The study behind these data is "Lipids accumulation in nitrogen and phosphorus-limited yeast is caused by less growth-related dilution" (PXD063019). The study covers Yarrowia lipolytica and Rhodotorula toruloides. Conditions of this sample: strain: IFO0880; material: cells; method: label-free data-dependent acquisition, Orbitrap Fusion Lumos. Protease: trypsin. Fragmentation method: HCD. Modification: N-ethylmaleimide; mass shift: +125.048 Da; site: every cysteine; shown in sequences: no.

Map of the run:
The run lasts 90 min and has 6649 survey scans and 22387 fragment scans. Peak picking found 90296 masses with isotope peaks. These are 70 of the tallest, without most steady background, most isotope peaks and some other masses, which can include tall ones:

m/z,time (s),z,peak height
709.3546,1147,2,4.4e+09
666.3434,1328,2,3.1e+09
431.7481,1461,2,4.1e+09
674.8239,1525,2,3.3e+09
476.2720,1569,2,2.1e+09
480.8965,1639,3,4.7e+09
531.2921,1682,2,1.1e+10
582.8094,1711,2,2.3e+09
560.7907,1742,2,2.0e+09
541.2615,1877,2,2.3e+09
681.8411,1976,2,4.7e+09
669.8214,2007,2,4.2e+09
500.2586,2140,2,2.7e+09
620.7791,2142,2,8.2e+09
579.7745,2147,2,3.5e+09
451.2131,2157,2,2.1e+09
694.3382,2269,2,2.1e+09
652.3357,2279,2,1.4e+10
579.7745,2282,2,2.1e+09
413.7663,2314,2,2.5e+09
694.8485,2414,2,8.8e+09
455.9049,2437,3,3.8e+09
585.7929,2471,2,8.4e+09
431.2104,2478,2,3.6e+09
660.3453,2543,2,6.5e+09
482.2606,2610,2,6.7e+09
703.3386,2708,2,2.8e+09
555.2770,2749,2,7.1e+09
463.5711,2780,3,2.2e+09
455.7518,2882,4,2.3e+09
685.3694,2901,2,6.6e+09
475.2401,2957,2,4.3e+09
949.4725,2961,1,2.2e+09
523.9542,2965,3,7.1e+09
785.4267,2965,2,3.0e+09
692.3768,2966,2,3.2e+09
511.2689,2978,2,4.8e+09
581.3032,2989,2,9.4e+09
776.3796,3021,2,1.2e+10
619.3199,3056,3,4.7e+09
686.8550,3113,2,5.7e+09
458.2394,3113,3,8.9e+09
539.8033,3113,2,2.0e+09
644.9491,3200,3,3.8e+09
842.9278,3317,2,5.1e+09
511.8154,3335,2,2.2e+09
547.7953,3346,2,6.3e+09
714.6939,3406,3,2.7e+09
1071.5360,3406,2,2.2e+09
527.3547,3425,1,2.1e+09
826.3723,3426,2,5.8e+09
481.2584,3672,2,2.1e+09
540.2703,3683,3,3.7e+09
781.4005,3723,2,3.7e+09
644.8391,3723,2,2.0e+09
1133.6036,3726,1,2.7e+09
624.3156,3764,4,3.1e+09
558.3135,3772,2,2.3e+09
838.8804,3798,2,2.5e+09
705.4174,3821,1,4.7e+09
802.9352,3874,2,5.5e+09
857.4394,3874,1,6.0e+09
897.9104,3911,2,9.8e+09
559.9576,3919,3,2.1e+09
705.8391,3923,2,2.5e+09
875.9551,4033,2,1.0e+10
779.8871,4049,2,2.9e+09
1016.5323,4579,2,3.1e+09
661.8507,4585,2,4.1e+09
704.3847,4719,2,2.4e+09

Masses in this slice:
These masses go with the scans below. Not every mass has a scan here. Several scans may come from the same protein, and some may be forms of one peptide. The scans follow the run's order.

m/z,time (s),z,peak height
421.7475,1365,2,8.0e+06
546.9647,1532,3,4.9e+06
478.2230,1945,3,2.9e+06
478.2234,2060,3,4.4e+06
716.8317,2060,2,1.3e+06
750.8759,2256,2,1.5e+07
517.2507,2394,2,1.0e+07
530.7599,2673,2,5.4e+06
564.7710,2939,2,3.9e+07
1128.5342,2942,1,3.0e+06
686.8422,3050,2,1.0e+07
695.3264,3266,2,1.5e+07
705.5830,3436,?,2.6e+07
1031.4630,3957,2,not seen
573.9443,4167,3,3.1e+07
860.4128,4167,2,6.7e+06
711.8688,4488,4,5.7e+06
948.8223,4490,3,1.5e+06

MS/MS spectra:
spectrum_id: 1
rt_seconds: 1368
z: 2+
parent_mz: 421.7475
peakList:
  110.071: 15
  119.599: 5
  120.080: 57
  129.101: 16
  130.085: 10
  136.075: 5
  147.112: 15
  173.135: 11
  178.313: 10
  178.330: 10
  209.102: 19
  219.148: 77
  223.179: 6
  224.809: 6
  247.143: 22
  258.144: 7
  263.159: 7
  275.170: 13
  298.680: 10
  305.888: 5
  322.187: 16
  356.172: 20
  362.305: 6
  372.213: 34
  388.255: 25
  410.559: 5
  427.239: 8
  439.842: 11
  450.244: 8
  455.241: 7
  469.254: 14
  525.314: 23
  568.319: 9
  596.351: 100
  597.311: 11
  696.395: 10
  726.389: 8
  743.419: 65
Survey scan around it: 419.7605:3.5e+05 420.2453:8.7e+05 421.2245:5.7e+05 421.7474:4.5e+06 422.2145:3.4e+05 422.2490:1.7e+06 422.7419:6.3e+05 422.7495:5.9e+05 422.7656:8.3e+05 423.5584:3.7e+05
Proposed sequence: VFAHLQK (almost certain)
Source protein: RHTO0S02e14906g1_1 (RHTO0S_02e14906g, A0A061ARV5)
Assigned peaks: immonium H = 110.071, immonium F = 120.080, y1-H2O = 129.101, y1-NH3 = 130.085, y1 = 147.112, internal AH = 209.102, a2 = 219.148, b2 = 247.143, y2-NH3 = 258.144, y4++ = 263.159, y2 = 275.170, y5++ = 298.680, internal AHL = 322.187, internal FAH = 356.172, y6++ = 372.213, y3 = 388.255, internal AHLQ = 450.244, b4 = 455.241, internal FAHL = 469.254, y4 = 525.314, b5 = 568.319, y5 = 596.351, y6-NH3 = 726.389, y6 = 743.419

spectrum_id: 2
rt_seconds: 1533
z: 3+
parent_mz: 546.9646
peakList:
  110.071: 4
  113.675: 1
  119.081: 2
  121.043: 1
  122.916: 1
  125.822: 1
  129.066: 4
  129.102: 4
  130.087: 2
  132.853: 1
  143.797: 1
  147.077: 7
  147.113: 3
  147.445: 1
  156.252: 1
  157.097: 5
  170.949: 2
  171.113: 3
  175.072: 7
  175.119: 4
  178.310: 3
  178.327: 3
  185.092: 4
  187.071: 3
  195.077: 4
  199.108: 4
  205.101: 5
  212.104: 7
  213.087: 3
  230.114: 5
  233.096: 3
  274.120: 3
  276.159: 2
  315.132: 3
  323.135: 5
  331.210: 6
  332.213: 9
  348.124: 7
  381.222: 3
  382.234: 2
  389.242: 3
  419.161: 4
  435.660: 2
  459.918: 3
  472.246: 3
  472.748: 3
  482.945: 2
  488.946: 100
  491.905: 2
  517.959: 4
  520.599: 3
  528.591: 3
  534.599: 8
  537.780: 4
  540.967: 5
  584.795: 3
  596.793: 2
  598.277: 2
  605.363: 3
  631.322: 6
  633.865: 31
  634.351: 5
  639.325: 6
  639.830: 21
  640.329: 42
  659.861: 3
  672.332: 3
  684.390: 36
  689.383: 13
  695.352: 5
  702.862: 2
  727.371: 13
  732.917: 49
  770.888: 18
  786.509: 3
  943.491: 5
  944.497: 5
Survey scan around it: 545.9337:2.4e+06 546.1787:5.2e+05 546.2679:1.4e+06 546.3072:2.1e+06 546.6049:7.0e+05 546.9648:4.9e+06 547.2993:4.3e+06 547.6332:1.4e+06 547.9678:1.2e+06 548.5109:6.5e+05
Proposed sequence: SSPTGGASHAKGIVLEK (highly likely)
Source protein: 40S ribosomal protein s23 (Rt10032_c04g2143, A0A511KDV7)
Assigned peaks: immonium H = 110.071, y1-H2O = 129.102, y1-NH3 = 130.087, a2 = 147.077, y1 = 147.113, b2 = 175.072, y2 = 276.159, y3 = 389.242, y15+++ = 488.946, y16+++ = 517.959, p-H2O+++ = 540.967, y12++ = 605.363, y13++ = 633.865, y14++ = 684.390, y15++ = 732.917, y7 = 786.509

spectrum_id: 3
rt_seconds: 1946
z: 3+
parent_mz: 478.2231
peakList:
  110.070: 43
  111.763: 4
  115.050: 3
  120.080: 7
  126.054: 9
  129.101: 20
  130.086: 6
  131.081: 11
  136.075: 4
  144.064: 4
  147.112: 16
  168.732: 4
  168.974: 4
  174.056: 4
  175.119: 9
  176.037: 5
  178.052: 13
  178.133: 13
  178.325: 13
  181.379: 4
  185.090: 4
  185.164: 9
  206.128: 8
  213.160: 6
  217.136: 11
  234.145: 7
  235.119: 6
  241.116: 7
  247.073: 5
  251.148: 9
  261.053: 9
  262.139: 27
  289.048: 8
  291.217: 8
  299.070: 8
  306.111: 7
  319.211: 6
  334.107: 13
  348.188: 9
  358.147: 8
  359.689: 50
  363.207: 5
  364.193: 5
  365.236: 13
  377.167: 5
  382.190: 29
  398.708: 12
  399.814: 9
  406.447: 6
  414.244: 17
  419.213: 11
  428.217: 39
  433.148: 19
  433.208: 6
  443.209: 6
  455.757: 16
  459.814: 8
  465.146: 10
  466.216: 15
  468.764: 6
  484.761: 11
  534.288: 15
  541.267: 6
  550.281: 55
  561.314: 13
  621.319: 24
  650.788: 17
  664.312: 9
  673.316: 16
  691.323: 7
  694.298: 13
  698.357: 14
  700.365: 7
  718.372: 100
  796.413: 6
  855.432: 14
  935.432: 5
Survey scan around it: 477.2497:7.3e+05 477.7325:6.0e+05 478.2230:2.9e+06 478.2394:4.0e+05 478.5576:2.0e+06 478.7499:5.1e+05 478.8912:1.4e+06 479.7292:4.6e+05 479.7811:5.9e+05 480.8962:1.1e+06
Proposed sequence: SCM[Oxidation]IHPSSVNSK with an M+2 precursor (highly likely)
Source protein: BY PROTMAP: gi|342319447|gb|EGU11395.1| DEAH box polypeptide 36 [Rhodotorula glutinis ATCC 204091] (FGENESH: predicted gene_13.27, A0A0K3CT09)
Assigned peaks: immonium H = 110.070, y1-H2O = 129.101, y1-NH3 = 130.086, y1 = 147.112, y2 = 234.145, y3 = 348.188, y7++ = 359.689, y8-H2O++ = 419.213, y8++ = 428.217, y9++ = 484.761, y5 = 534.288, y6 = 621.319, y7-H2O = 700.365, y7 = 718.372, y8 = 855.432

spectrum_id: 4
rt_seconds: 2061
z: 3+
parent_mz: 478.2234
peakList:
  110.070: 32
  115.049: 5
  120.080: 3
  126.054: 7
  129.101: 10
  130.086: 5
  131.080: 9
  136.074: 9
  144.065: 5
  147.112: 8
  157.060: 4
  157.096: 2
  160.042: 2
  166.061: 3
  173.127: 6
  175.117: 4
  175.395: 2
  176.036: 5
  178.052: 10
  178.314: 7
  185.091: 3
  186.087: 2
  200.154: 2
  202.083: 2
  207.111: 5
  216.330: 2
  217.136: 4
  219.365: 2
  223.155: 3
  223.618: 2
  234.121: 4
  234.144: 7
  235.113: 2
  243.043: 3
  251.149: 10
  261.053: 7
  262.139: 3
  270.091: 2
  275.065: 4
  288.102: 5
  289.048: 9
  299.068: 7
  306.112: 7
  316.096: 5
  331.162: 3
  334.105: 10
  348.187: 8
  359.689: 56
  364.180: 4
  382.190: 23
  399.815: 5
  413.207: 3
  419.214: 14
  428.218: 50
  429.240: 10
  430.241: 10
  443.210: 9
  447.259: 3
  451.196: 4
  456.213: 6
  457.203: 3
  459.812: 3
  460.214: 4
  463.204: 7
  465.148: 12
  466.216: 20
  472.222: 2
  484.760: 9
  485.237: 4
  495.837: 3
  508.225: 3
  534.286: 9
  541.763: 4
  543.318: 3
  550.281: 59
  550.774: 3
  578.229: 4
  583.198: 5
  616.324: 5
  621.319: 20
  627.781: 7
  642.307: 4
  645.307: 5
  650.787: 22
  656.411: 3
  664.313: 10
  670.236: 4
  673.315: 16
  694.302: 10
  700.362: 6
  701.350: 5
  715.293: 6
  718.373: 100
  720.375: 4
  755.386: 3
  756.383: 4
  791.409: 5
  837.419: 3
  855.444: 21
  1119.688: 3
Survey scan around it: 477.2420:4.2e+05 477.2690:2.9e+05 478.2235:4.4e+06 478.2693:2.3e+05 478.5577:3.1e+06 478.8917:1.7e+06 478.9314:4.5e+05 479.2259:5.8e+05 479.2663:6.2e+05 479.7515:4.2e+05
Proposed sequence: SCM[Oxidation]IHPSSVNSK with an M+2 precursor (highly likely)
Source protein: BY PROTMAP: gi|342319447|gb|EGU11395.1| DEAH box polypeptide 36 [Rhodotorula glutinis ATCC 204091] (FGENESH: predicted gene_13.27, A0A0K3CT09)
Assigned peaks: immonium H = 110.070, y1-H2O = 129.101, y1-NH3 = 130.086, y1 = 147.112, internal PS-CO = 157.096, internal PS = 185.091, internal NS = 202.083, internal IH-CO = 223.155, y2 = 234.144, internal IH = 251.149, a2 = 288.102, b2 = 316.096, y3-NH3 = 331.162, y3 = 348.187, y7++ = 359.689, y8-H2O++ = 419.214, y8++ = 428.218, y4-H2O = 429.240, y4 = 447.259, y9++ = 484.760, internal PSSVN = 485.237, y5 = 534.286, y6 = 621.319, y7-H2O = 700.362, y7-NH3 = 701.350, y7 = 718.373, y8-H2O = 837.419

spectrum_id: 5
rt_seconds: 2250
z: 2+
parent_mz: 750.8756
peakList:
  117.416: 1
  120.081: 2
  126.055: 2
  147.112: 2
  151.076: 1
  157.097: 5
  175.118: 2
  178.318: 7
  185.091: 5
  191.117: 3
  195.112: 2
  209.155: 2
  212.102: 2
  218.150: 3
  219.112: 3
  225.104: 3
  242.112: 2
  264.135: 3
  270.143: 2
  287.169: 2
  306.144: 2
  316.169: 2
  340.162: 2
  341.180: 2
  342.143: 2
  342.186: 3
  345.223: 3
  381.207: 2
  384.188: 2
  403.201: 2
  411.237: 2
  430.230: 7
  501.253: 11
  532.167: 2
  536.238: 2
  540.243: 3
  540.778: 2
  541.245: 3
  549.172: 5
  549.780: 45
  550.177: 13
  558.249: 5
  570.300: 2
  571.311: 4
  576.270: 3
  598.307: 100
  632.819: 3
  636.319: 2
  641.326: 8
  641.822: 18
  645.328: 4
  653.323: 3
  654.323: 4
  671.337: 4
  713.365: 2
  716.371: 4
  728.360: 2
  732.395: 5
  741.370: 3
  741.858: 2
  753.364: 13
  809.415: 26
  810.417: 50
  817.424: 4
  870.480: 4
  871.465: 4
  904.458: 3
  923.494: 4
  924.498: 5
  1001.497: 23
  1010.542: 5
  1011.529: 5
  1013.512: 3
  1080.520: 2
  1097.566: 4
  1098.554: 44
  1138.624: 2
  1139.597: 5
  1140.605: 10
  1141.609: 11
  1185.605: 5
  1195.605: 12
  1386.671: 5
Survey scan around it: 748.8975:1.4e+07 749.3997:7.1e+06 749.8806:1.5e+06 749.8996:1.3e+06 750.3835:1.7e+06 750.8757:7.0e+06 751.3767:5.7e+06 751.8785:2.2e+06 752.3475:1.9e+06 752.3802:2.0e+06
Proposed sequence: AFSPPPSTAGQDAVR (almost certain)
Source protein: Urease accessory protein UreF (AAT19DRAFT_11762, A0A2S9ZWI2)
Assigned peaks: immonium F = 120.081, internal SP-CO = 157.097, y1 = 175.118, internal SP = 185.091, a2 = 191.117, internal PP = 195.112, b2 = 219.112, b3 = 306.144, y3 = 345.223, b4 = 403.201, y10++ = 501.253, y11-H2O++ = 540.778, y11++ = 549.780, y5-H2O = 570.300, y12++ = 598.307, y13-H2O++ = 632.819, y13++ = 641.822, y6 = 645.328, y7 = 716.371, p-H2O++ = 741.858, y8 = 817.424, y9 = 904.458, y10 = 1001.497, y11 = 1098.554, y12 = 1195.605

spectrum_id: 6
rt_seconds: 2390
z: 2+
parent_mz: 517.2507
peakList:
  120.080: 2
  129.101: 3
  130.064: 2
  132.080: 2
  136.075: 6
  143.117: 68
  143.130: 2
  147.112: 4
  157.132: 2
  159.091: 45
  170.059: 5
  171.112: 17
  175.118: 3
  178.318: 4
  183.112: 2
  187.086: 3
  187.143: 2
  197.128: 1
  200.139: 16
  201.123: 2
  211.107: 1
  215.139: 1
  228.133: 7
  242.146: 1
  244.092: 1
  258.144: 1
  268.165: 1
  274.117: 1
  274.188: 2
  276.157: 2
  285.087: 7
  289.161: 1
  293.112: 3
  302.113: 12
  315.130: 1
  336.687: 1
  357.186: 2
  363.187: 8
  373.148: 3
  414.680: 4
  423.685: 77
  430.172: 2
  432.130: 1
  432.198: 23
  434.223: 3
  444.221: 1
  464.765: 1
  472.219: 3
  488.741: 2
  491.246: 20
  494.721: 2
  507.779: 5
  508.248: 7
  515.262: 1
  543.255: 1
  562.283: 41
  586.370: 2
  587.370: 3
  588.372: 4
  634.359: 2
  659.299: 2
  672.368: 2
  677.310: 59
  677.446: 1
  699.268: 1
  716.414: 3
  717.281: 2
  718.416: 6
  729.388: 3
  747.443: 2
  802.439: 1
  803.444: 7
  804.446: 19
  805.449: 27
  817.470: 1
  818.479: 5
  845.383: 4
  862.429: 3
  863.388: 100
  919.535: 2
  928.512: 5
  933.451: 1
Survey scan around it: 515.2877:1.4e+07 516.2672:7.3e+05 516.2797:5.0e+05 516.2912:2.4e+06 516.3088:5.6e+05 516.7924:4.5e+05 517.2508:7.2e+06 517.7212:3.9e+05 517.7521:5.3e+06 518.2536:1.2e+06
Proposed sequence: GIWDAGASEK (almost certain)
Source protein: Urease accessory protein UreF (AAT19DRAFT_11762, A0A2S9ZWI2)
Assigned peaks: y1-H2O = 129.101, a2 = 143.117, y1 = 147.112, immonium W = 159.091, b2 = 171.112, internal DAG = 244.092, y2-H2O = 258.144, internal WD-CO = 274.117, y2 = 276.157, internal WD = 302.113, internal DAGA = 315.130, y3 = 363.187, internal WDA = 373.148, y8-NH3++ = 423.685, internal WDAG = 430.172, y8++ = 432.198, y4 = 434.223, a4 = 444.221, b4 = 472.219, y9++ = 488.741, y5 = 491.246, p-H2O++ = 508.248, a5 = 515.262, b5 = 543.255, y6 = 562.283, y7-H2O = 659.299, y7 = 677.310, y8-H2O = 845.383, y8 = 863.388

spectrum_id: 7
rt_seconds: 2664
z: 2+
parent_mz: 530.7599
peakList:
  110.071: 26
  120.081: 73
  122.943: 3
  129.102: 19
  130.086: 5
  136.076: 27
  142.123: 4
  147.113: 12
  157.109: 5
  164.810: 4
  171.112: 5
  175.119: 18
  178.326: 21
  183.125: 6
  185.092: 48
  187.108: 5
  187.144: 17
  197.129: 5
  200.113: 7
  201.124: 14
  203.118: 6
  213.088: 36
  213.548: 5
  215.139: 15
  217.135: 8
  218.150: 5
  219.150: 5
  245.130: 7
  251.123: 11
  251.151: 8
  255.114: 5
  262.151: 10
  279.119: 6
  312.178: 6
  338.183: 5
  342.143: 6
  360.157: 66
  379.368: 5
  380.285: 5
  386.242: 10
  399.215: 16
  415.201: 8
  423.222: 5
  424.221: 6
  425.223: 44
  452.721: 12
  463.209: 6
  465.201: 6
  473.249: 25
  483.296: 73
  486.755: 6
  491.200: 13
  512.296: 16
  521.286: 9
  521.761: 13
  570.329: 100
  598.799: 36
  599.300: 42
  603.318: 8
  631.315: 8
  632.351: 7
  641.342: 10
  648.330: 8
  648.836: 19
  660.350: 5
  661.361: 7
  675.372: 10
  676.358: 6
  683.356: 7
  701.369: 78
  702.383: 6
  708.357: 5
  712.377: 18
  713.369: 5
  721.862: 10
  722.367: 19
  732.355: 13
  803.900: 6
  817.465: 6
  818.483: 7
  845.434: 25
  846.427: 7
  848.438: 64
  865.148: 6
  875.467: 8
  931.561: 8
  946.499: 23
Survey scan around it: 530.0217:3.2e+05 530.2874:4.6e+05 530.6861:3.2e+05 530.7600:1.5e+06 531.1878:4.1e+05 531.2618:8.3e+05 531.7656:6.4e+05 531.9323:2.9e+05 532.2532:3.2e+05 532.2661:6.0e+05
Proposed sequence: DPFMSPPAAK (almost certain)
Source protein: BY PROTMAP: gi|342319447|gb|EGU11395.1| DEAH box polypeptide 36 [Rhodotorula glutinis ATCC 204091] (FGENESH: predicted gene_13.27, A0A0K3CT09)
Assigned peaks: immonium F = 120.081, y1-H2O = 129.102, y1-NH3 = 130.086, y1 = 147.113, a2 = 185.092, y2-NH3 = 201.124, b2 = 213.088, internal PF-CO = 217.135, y2 = 218.150, internal PF = 245.130, internal FM-CO = 251.123, internal FM = 279.119, b3-H2O = 342.143, b3 = 360.157, y4 = 386.242, y9++ = 473.249, y5 = 483.296, b4 = 491.200, p-H2O++ = 521.761, y6 = 570.329, y7-H2O = 683.356, y7 = 701.369, y8 = 848.438

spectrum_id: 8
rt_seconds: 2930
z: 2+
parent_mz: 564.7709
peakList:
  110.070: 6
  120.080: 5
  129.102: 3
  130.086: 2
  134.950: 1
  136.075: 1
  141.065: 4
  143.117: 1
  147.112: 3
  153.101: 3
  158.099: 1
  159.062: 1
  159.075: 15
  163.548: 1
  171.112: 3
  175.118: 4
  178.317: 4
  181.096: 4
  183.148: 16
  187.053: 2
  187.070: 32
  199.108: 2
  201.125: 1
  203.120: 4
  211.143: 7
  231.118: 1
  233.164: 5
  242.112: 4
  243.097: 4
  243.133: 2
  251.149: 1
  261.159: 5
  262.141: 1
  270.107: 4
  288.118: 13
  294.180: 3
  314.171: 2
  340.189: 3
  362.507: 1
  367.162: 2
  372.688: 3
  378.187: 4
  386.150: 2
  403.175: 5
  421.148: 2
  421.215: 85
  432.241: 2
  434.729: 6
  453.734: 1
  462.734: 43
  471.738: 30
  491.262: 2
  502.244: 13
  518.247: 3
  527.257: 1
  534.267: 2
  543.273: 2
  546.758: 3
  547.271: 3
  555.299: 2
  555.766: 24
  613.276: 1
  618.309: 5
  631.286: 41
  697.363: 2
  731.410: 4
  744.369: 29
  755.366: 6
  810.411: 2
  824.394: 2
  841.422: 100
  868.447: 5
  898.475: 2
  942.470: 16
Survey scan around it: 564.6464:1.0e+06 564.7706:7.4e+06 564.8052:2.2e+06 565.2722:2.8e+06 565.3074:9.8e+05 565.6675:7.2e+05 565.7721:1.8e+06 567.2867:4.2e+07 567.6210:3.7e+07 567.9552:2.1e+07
Proposed sequence: GETPIEVCR (almost certain)
Source protein: RHTO0S02e14906g1_1 (RHTO0S_02e14906g, A0A061ARV5)
Assigned peaks: a2 = 159.075, internal TP-CO = 171.112, y1 = 175.118, internal TP-H2O = 181.096, internal PI-CO = 183.148, b2 = 187.070, internal TP = 199.108, internal PI = 211.143, internal IE = 243.133, b3-H2O = 270.107, b3 = 288.118, b4-H2O = 367.162, y5++ = 372.688, y2-NH3 = 386.150, y2 = 403.175, y6++ = 421.215, y7-H2O++ = 462.734, y7++ = 471.738, y3 = 502.244, y8-H2O++ = 527.257, p-H2O++ = 555.766, y4-H2O = 613.276, y4 = 631.286, y5 = 744.369, y6-NH3 = 824.394, y6 = 841.422, y7 = 942.470
Looks chimeric with: FLLHADGLDK, charge 2, m/z 564.81; its peaks: y1 = 147.112, b2 = 261.159, y2 = 262.141, y4 = 432.241, y5 = 547.271, y6 = 618.309, b6 = 697.363, y7 = 755.366, y8 = 868.447

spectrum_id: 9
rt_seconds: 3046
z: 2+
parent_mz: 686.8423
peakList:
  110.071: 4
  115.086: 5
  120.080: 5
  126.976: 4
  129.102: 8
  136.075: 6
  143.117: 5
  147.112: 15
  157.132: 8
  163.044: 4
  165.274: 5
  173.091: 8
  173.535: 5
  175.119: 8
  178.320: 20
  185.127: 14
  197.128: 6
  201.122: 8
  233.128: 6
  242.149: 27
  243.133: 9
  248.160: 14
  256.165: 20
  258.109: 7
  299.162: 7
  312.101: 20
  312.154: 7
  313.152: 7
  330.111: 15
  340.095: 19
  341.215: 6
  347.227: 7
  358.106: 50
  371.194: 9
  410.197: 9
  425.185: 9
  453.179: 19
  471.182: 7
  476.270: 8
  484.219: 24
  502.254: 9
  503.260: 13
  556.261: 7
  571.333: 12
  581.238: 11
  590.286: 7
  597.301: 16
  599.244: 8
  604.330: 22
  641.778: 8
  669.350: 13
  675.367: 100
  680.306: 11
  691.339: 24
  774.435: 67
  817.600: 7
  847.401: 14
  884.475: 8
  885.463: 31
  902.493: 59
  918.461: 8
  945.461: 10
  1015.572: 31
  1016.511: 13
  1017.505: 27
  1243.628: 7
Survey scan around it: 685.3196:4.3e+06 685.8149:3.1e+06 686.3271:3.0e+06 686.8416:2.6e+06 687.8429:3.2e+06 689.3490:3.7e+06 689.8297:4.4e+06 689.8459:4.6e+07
Proposed sequence: ECIQVAQEVTK (almost certain)
Source protein: RHTO0S02e14906g1_1 (RHTO0S_02e14906g, A0A061ARV5)
Assigned peaks: y1-H2O = 129.102, y1 = 147.112, internal VT = 201.122, internal IQ = 242.149, y2 = 248.160, internal QE = 258.109, a2 = 330.111, b2-H2O = 340.095, internal IQV = 341.215, y3 = 347.227, b2 = 358.106, b3-H2O = 453.179, b3 = 471.182, y4 = 476.270, b4-H2O = 581.238, b4 = 599.244, y5 = 604.330, y6 = 675.367, b5-H2O = 680.306, y7 = 774.435, y8-H2O = 884.475, y8-NH3 = 885.463, y8 = 902.493, y9 = 1015.572, y10 = 1243.628

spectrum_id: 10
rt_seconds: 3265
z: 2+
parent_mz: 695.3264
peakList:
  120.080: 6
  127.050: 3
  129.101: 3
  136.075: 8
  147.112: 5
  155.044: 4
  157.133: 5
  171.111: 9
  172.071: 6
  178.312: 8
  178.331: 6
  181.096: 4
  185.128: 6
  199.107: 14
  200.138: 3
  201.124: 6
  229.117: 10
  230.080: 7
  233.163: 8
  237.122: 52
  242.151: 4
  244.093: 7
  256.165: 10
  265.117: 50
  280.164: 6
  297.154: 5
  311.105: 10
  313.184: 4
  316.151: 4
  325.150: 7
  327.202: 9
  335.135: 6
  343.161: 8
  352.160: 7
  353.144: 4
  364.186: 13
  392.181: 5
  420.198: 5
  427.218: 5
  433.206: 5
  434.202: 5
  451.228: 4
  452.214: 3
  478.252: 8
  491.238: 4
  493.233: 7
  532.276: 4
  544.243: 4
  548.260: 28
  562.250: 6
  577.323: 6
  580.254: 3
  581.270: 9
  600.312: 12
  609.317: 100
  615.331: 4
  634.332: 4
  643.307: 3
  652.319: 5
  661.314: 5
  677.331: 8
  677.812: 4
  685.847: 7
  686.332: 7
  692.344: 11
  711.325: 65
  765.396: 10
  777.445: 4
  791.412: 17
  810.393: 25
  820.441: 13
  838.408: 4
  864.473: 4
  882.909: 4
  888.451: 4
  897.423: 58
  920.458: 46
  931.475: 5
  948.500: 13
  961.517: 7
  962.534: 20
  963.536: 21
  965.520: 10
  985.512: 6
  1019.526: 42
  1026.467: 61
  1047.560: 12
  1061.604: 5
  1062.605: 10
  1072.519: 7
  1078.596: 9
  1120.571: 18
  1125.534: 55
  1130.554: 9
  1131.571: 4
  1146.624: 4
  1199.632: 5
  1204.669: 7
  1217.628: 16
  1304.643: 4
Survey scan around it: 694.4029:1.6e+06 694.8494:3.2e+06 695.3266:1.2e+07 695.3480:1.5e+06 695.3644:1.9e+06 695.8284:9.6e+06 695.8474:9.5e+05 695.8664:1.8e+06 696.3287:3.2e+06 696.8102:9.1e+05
Proposed sequence: TYVESVYGAMGGR (almost certain)
Source protein: BY PROTMAP: gi|342319447|gb|EGU11395.1| DEAH box polypeptide 36 [Rhodotorula glutinis ATCC 204091] (FGENESH: predicted gene_13.27, A0A0K3CT09)
Assigned peaks: immonium Y = 136.075, a2 = 237.122, b2 = 265.117, internal VES = 316.151, b3 = 364.186, internal YVE = 392.181, y4 = 420.198, y5 = 491.238, b4 = 493.233, y6 = 548.260, b5-H2O = 562.250, b5 = 580.254, b6-H2O = 661.314, y7 = 711.325, y8 = 810.393, y9 = 897.423, y10 = 1026.467, y11 = 1125.534
Looks chimeric with: GNPTVEVDVTTEK, charge 2, m/z 694.85; its peaks: y1 = 147.112, b2 = 172.071, y4 = 478.252, y5 = 577.323, y6 = 692.344, y7 = 791.412, y8 = 920.458, y9 = 1019.526, y10 = 1120.571, y11 = 1217.628

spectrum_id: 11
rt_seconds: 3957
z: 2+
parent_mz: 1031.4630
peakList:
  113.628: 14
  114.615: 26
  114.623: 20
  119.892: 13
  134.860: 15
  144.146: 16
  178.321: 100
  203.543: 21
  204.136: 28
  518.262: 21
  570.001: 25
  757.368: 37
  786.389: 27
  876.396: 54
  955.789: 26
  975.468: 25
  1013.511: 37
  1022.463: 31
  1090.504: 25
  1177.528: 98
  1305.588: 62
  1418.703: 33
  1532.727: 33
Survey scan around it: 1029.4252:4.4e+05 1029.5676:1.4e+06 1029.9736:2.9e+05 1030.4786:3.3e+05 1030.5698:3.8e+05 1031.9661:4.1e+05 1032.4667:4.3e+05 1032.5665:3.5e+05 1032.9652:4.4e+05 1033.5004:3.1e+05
Proposed sequence: CTSLNLQSDVSNCGSVGK (highly likely)
Source protein: Proteophosphoglycan 5 (FGENESH: predicted gene_8.199, A0A0K3CHR2)
Assigned peaks: y2 = 204.136, b6 = 757.368, y8 = 876.396, y9 = 975.468, p-H2O++ = 1022.463, y10 = 1090.504, y11 = 1177.528, y12 = 1305.588, y14 = 1532.727

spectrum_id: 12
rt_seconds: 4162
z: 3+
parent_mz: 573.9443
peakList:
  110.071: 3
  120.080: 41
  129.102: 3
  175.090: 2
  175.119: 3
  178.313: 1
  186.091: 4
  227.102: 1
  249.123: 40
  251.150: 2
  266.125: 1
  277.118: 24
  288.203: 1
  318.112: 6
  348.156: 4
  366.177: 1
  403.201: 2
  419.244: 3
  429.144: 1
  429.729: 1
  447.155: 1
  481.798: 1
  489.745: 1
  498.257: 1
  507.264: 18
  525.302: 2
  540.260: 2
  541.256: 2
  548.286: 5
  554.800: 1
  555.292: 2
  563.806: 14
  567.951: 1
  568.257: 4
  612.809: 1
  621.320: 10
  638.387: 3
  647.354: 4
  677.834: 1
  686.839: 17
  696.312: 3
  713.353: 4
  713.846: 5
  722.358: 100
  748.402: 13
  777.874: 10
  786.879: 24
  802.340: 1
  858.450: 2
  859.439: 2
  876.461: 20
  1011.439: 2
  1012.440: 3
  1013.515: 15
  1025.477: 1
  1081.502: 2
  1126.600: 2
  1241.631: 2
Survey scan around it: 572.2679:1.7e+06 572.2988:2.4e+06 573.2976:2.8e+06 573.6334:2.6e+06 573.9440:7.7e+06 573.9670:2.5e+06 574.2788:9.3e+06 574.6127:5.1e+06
Proposed sequence: FEAMDIHQTVEMLR (almost certain)
Source protein: BY PROTMAP: gi|342319447|gb|EGU11395.1| DEAH box polypeptide 36 [Rhodotorula glutinis ATCC 204091] (FGENESH: predicted gene_13.27, A0A0K3CT09)
Assigned peaks: immonium H = 110.071, immonium F = 120.080, y1 = 175.119, a2 = 249.123, internal IH = 251.150, internal HQ = 266.125, b2 = 277.118, y2 = 288.203, internal AMD = 318.112, b3 = 348.156, internal DIH = 366.177, y3 = 419.244, y7-H2O++ = 429.729, internal EAMD = 447.155, y8-H2O++ = 498.257, y8++ = 507.264, y4 = 548.286, y9-H2O++ = 554.800, y9-NH3++ = 555.292, y9++ = 563.806, y10-NH3++ = 612.809, y10++ = 621.320, y5 = 647.354, y11-H2O++ = 677.834, y11++ = 686.839, y12-H2O++ = 713.353, y12-NH3++ = 713.846, y12++ = 722.358, y6 = 748.402, y13-H2O++ = 777.874, y13++ = 786.879, y7-H2O = 858.450, y7-NH3 = 859.439, y7 = 876.461, y8 = 1013.515, y9 = 1126.600, y10 = 1241.631

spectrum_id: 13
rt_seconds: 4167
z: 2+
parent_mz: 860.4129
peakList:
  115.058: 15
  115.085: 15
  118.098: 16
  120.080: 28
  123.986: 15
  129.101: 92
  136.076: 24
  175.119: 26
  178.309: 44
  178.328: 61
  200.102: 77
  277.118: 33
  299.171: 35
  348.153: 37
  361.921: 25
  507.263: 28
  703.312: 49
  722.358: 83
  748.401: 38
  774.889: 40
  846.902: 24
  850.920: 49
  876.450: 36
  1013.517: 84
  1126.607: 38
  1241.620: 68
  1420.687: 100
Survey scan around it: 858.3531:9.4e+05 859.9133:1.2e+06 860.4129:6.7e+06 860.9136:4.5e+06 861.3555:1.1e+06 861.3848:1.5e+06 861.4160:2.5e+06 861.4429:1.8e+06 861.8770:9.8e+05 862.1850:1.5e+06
The same neutral mass as scan 12, at another charge and at about the same time. The peaks in common include that scan's y1, y6, y7, y8, y8++, y9, y10 and y12++.
Proposed sequence: FEAMDIHQTVEMLR (almost certain)
Source protein: BY PROTMAP: gi|342319447|gb|EGU11395.1| DEAH box polypeptide 36 [Rhodotorula glutinis ATCC 204091] (FGENESH: predicted gene_13.27, A0A0K3CT09)
Assigned peaks: immonium F = 120.080, y1 = 175.119, b2 = 277.118, b3 = 348.153, y8++ = 507.263, y12++ = 722.358, y6 = 748.401, y7 = 876.450, y8 = 1013.517, y9 = 1126.607, y10 = 1241.620

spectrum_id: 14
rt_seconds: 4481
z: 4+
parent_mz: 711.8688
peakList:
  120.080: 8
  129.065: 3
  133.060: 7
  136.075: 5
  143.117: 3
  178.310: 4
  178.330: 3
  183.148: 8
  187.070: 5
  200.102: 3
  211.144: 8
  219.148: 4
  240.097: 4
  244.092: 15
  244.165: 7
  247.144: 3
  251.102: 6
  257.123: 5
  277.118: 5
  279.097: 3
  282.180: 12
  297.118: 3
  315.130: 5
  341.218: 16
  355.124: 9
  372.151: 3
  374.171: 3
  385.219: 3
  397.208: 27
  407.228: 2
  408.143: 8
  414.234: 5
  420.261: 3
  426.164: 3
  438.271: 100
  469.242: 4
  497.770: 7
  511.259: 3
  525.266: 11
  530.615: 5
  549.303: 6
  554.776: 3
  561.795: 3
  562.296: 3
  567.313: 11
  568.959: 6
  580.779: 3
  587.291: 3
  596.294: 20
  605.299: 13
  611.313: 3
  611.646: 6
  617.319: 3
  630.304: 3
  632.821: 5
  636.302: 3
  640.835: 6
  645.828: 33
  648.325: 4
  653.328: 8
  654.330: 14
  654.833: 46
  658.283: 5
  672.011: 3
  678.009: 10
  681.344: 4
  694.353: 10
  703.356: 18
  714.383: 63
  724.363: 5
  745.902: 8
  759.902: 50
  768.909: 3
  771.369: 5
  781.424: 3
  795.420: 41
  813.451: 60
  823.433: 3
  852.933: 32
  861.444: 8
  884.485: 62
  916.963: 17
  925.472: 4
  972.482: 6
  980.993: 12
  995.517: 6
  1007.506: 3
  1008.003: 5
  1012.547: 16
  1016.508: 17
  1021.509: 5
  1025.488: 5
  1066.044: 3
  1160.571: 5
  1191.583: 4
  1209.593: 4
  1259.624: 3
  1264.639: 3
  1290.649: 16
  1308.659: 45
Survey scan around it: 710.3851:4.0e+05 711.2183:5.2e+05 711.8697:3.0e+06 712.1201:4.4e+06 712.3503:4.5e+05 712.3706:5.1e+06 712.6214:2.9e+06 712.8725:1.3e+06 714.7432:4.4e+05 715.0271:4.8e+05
Proposed sequence: DYEIHILHSTVPLADQQAVFEPPPK (almost certain)
Source protein: BY PROTMAP: gi|342319447|gb|EGU11395.1| DEAH box polypeptide 36 [Rhodotorula glutinis ATCC 204091] (FGENESH: predicted gene_13.27, A0A0K3CT09)
Assigned peaks: immonium F = 120.080, immonium Y = 136.075, internal PL-CO = 183.148, internal AD = 187.070, internal QA = 200.102, internal PL = 211.144, internal VF-CO = 219.148, internal DQ = 244.092, y2 = 244.165, internal VF = 247.144, a2 = 251.102, internal QQ = 257.123, internal FE = 277.118, b2 = 279.097, internal PLA = 282.180, internal ADQ = 315.130, y3 = 341.218, internal DQQ = 372.151, internal FEP = 374.171, internal PLAD = 397.208, y7++ = 407.228, b3 = 408.143, y4-H2O = 420.261, y4 = 438.271, b12+++ = 469.242, y9-H2O++ = 497.770, b8++ = 511.259, internal PLADQ = 525.266, b14+++ = 530.615, y5-H2O = 549.303, b9++ = 554.776, y10-H2O++ = 561.795, y10-NH3++ = 562.296, y5 = 567.313, b15+++ = 568.959, b10-H2O++ = 596.294, b10++ = 605.299, b16+++ = 611.646, b11-H2O++ = 645.828, internal PLADQQ = 653.328, b17+++ = 654.330, b11++ = 654.833, b5 = 658.283, b18+++ = 678.009, b12-H2O++ = 694.353, b12++ = 703.356, y6 = 714.383, b13++ = 759.902, y14++ = 768.909, b6 = 771.369, b14++ = 795.420, y7 = 813.451, b15++ = 852.933, y8 = 884.485, b16++ = 916.963, b17-NH3++ = 972.482, b17++ = 980.993, y9-NH3 = 995.517, b18-H2O++ = 1007.506, b18-NH3++ = 1008.003, y9 = 1012.547, b18++ = 1016.508, b8 = 1021.509, b19++ = 1066.044, b10-H2O = 1191.583, b10 = 1209.593, b11-H2O = 1290.649, b11 = 1308.659

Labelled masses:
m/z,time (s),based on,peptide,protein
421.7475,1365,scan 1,VFAHLQK,RHTO0S02e14906g1_1 (A0A061ARV5)
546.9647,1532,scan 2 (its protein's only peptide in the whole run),SSPTGGASHAKGIVLEK,40S ribosomal protein s23 (A0A511KDV7) (rests on one peptide)
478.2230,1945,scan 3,SCM[Oxidation]IHPSSVNSK with an M+2 precursor,BY PROTMAP: gi|342319447|gb|EGU11395.1| DEAH box polypeptide 36 [Rhodotorula glutinis ATCC 204091] (A0A0K3CT09)
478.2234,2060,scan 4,SCM[Oxidation]IHPSSVNSK with an M+2 precursor,BY PROTMAP: gi|342319447|gb|EGU11395.1| DEAH box polypeptide 36 [Rhodotorula glutinis ATCC 204091] (A0A0K3CT09)
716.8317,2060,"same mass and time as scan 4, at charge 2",SCM[Oxidation]IHPSSVNSK with an M+2 precursor,BY PROTMAP: gi|342319447|gb|EGU11395.1| DEAH box polypeptide 36 [Rhodotorula glutinis ATCC 204091] (A0A0K3CT09)
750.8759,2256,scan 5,AFSPPPSTAGQDAVR,Urease accessory protein UreF (A0A2S9ZWI2)
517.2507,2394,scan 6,GIWDAGASEK,Urease accessory protein UreF (A0A2S9ZWI2)
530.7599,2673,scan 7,DPFMSPPAAK,BY PROTMAP: gi|342319447|gb|EGU11395.1| DEAH box polypeptide 36 [Rhodotorula glutinis ATCC 204091] (A0A0K3CT09)
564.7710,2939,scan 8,GETPIEVCR,RHTO0S02e14906g1_1 (A0A061ARV5)
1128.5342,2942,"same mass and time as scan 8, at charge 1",GETPIEVCR,RHTO0S02e14906g1_1 (A0A061ARV5)
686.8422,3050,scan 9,ECIQVAQEVTK,RHTO0S02e14906g1_1 (A0A061ARV5)
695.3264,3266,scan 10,TYVESVYGAMGGR,BY PROTMAP: gi|342319447|gb|EGU11395.1| DEAH box polypeptide 36 [Rhodotorula glutinis ATCC 204091] (A0A0K3CT09)
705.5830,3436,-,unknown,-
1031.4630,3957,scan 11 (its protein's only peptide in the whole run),CTSLNLQSDVSNCGSVGK,Proteophosphoglycan 5 (A0A0K3CHR2) (rests on one peptide)
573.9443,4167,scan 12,FEAMDIHQTVEMLR,BY PROTMAP: gi|342319447|gb|EGU11395.1| DEAH box polypeptide 36 [Rhodotorula glutinis ATCC 204091] (A0A0K3CT09)
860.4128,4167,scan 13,FEAMDIHQTVEMLR,BY PROTMAP: gi|342319447|gb|EGU11395.1| DEAH box polypeptide 36 [Rhodotorula glutinis ATCC 204091] (A0A0K3CT09)
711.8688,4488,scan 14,DYEIHILHSTVPLADQQAVFEPPPK,BY PROTMAP: gi|342319447|gb|EGU11395.1| DEAH box polypeptide 36 [Rhodotorula glutinis ATCC 204091] (A0A0K3CT09)
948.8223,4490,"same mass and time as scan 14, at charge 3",DYEIHILHSTVPLADQQAVFEPPPK,BY PROTMAP: gi|342319447|gb|EGU11395.1| DEAH box polypeptide 36 [Rhodotorula glutinis ATCC 204091] (A0A0K3CT09)

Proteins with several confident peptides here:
- Scans 1, 8 and 9: 3 peptides of RHTO0S02e14906g1_1 (RHTO0S_02e14906g, A0A061ARV5). These scans cover residues 39-47 and 57-74 of its 103 residues.
- Scans 3, 4, 7, 10, 12, 13 and 14: 5 peptides of BY PROTMAP: gi|342319447|gb|EGU11395.1| DEAH box polypeptide 36 [Rhodotorula glutinis ATCC 204091] (FGENESH: predicted gene_13.27, A0A0K3CT09). These scans cover residues 88-100, 830-854, 932-945, 1043-1052 and 1196-1207 of its 2277 residues.
- Scans 5 and 6: 2 peptides of Urease accessory protein UreF (AAT19DRAFT_11762, A0A2S9ZWI2). These scans cover residues 176-190 and 311-320 of its 350 residues.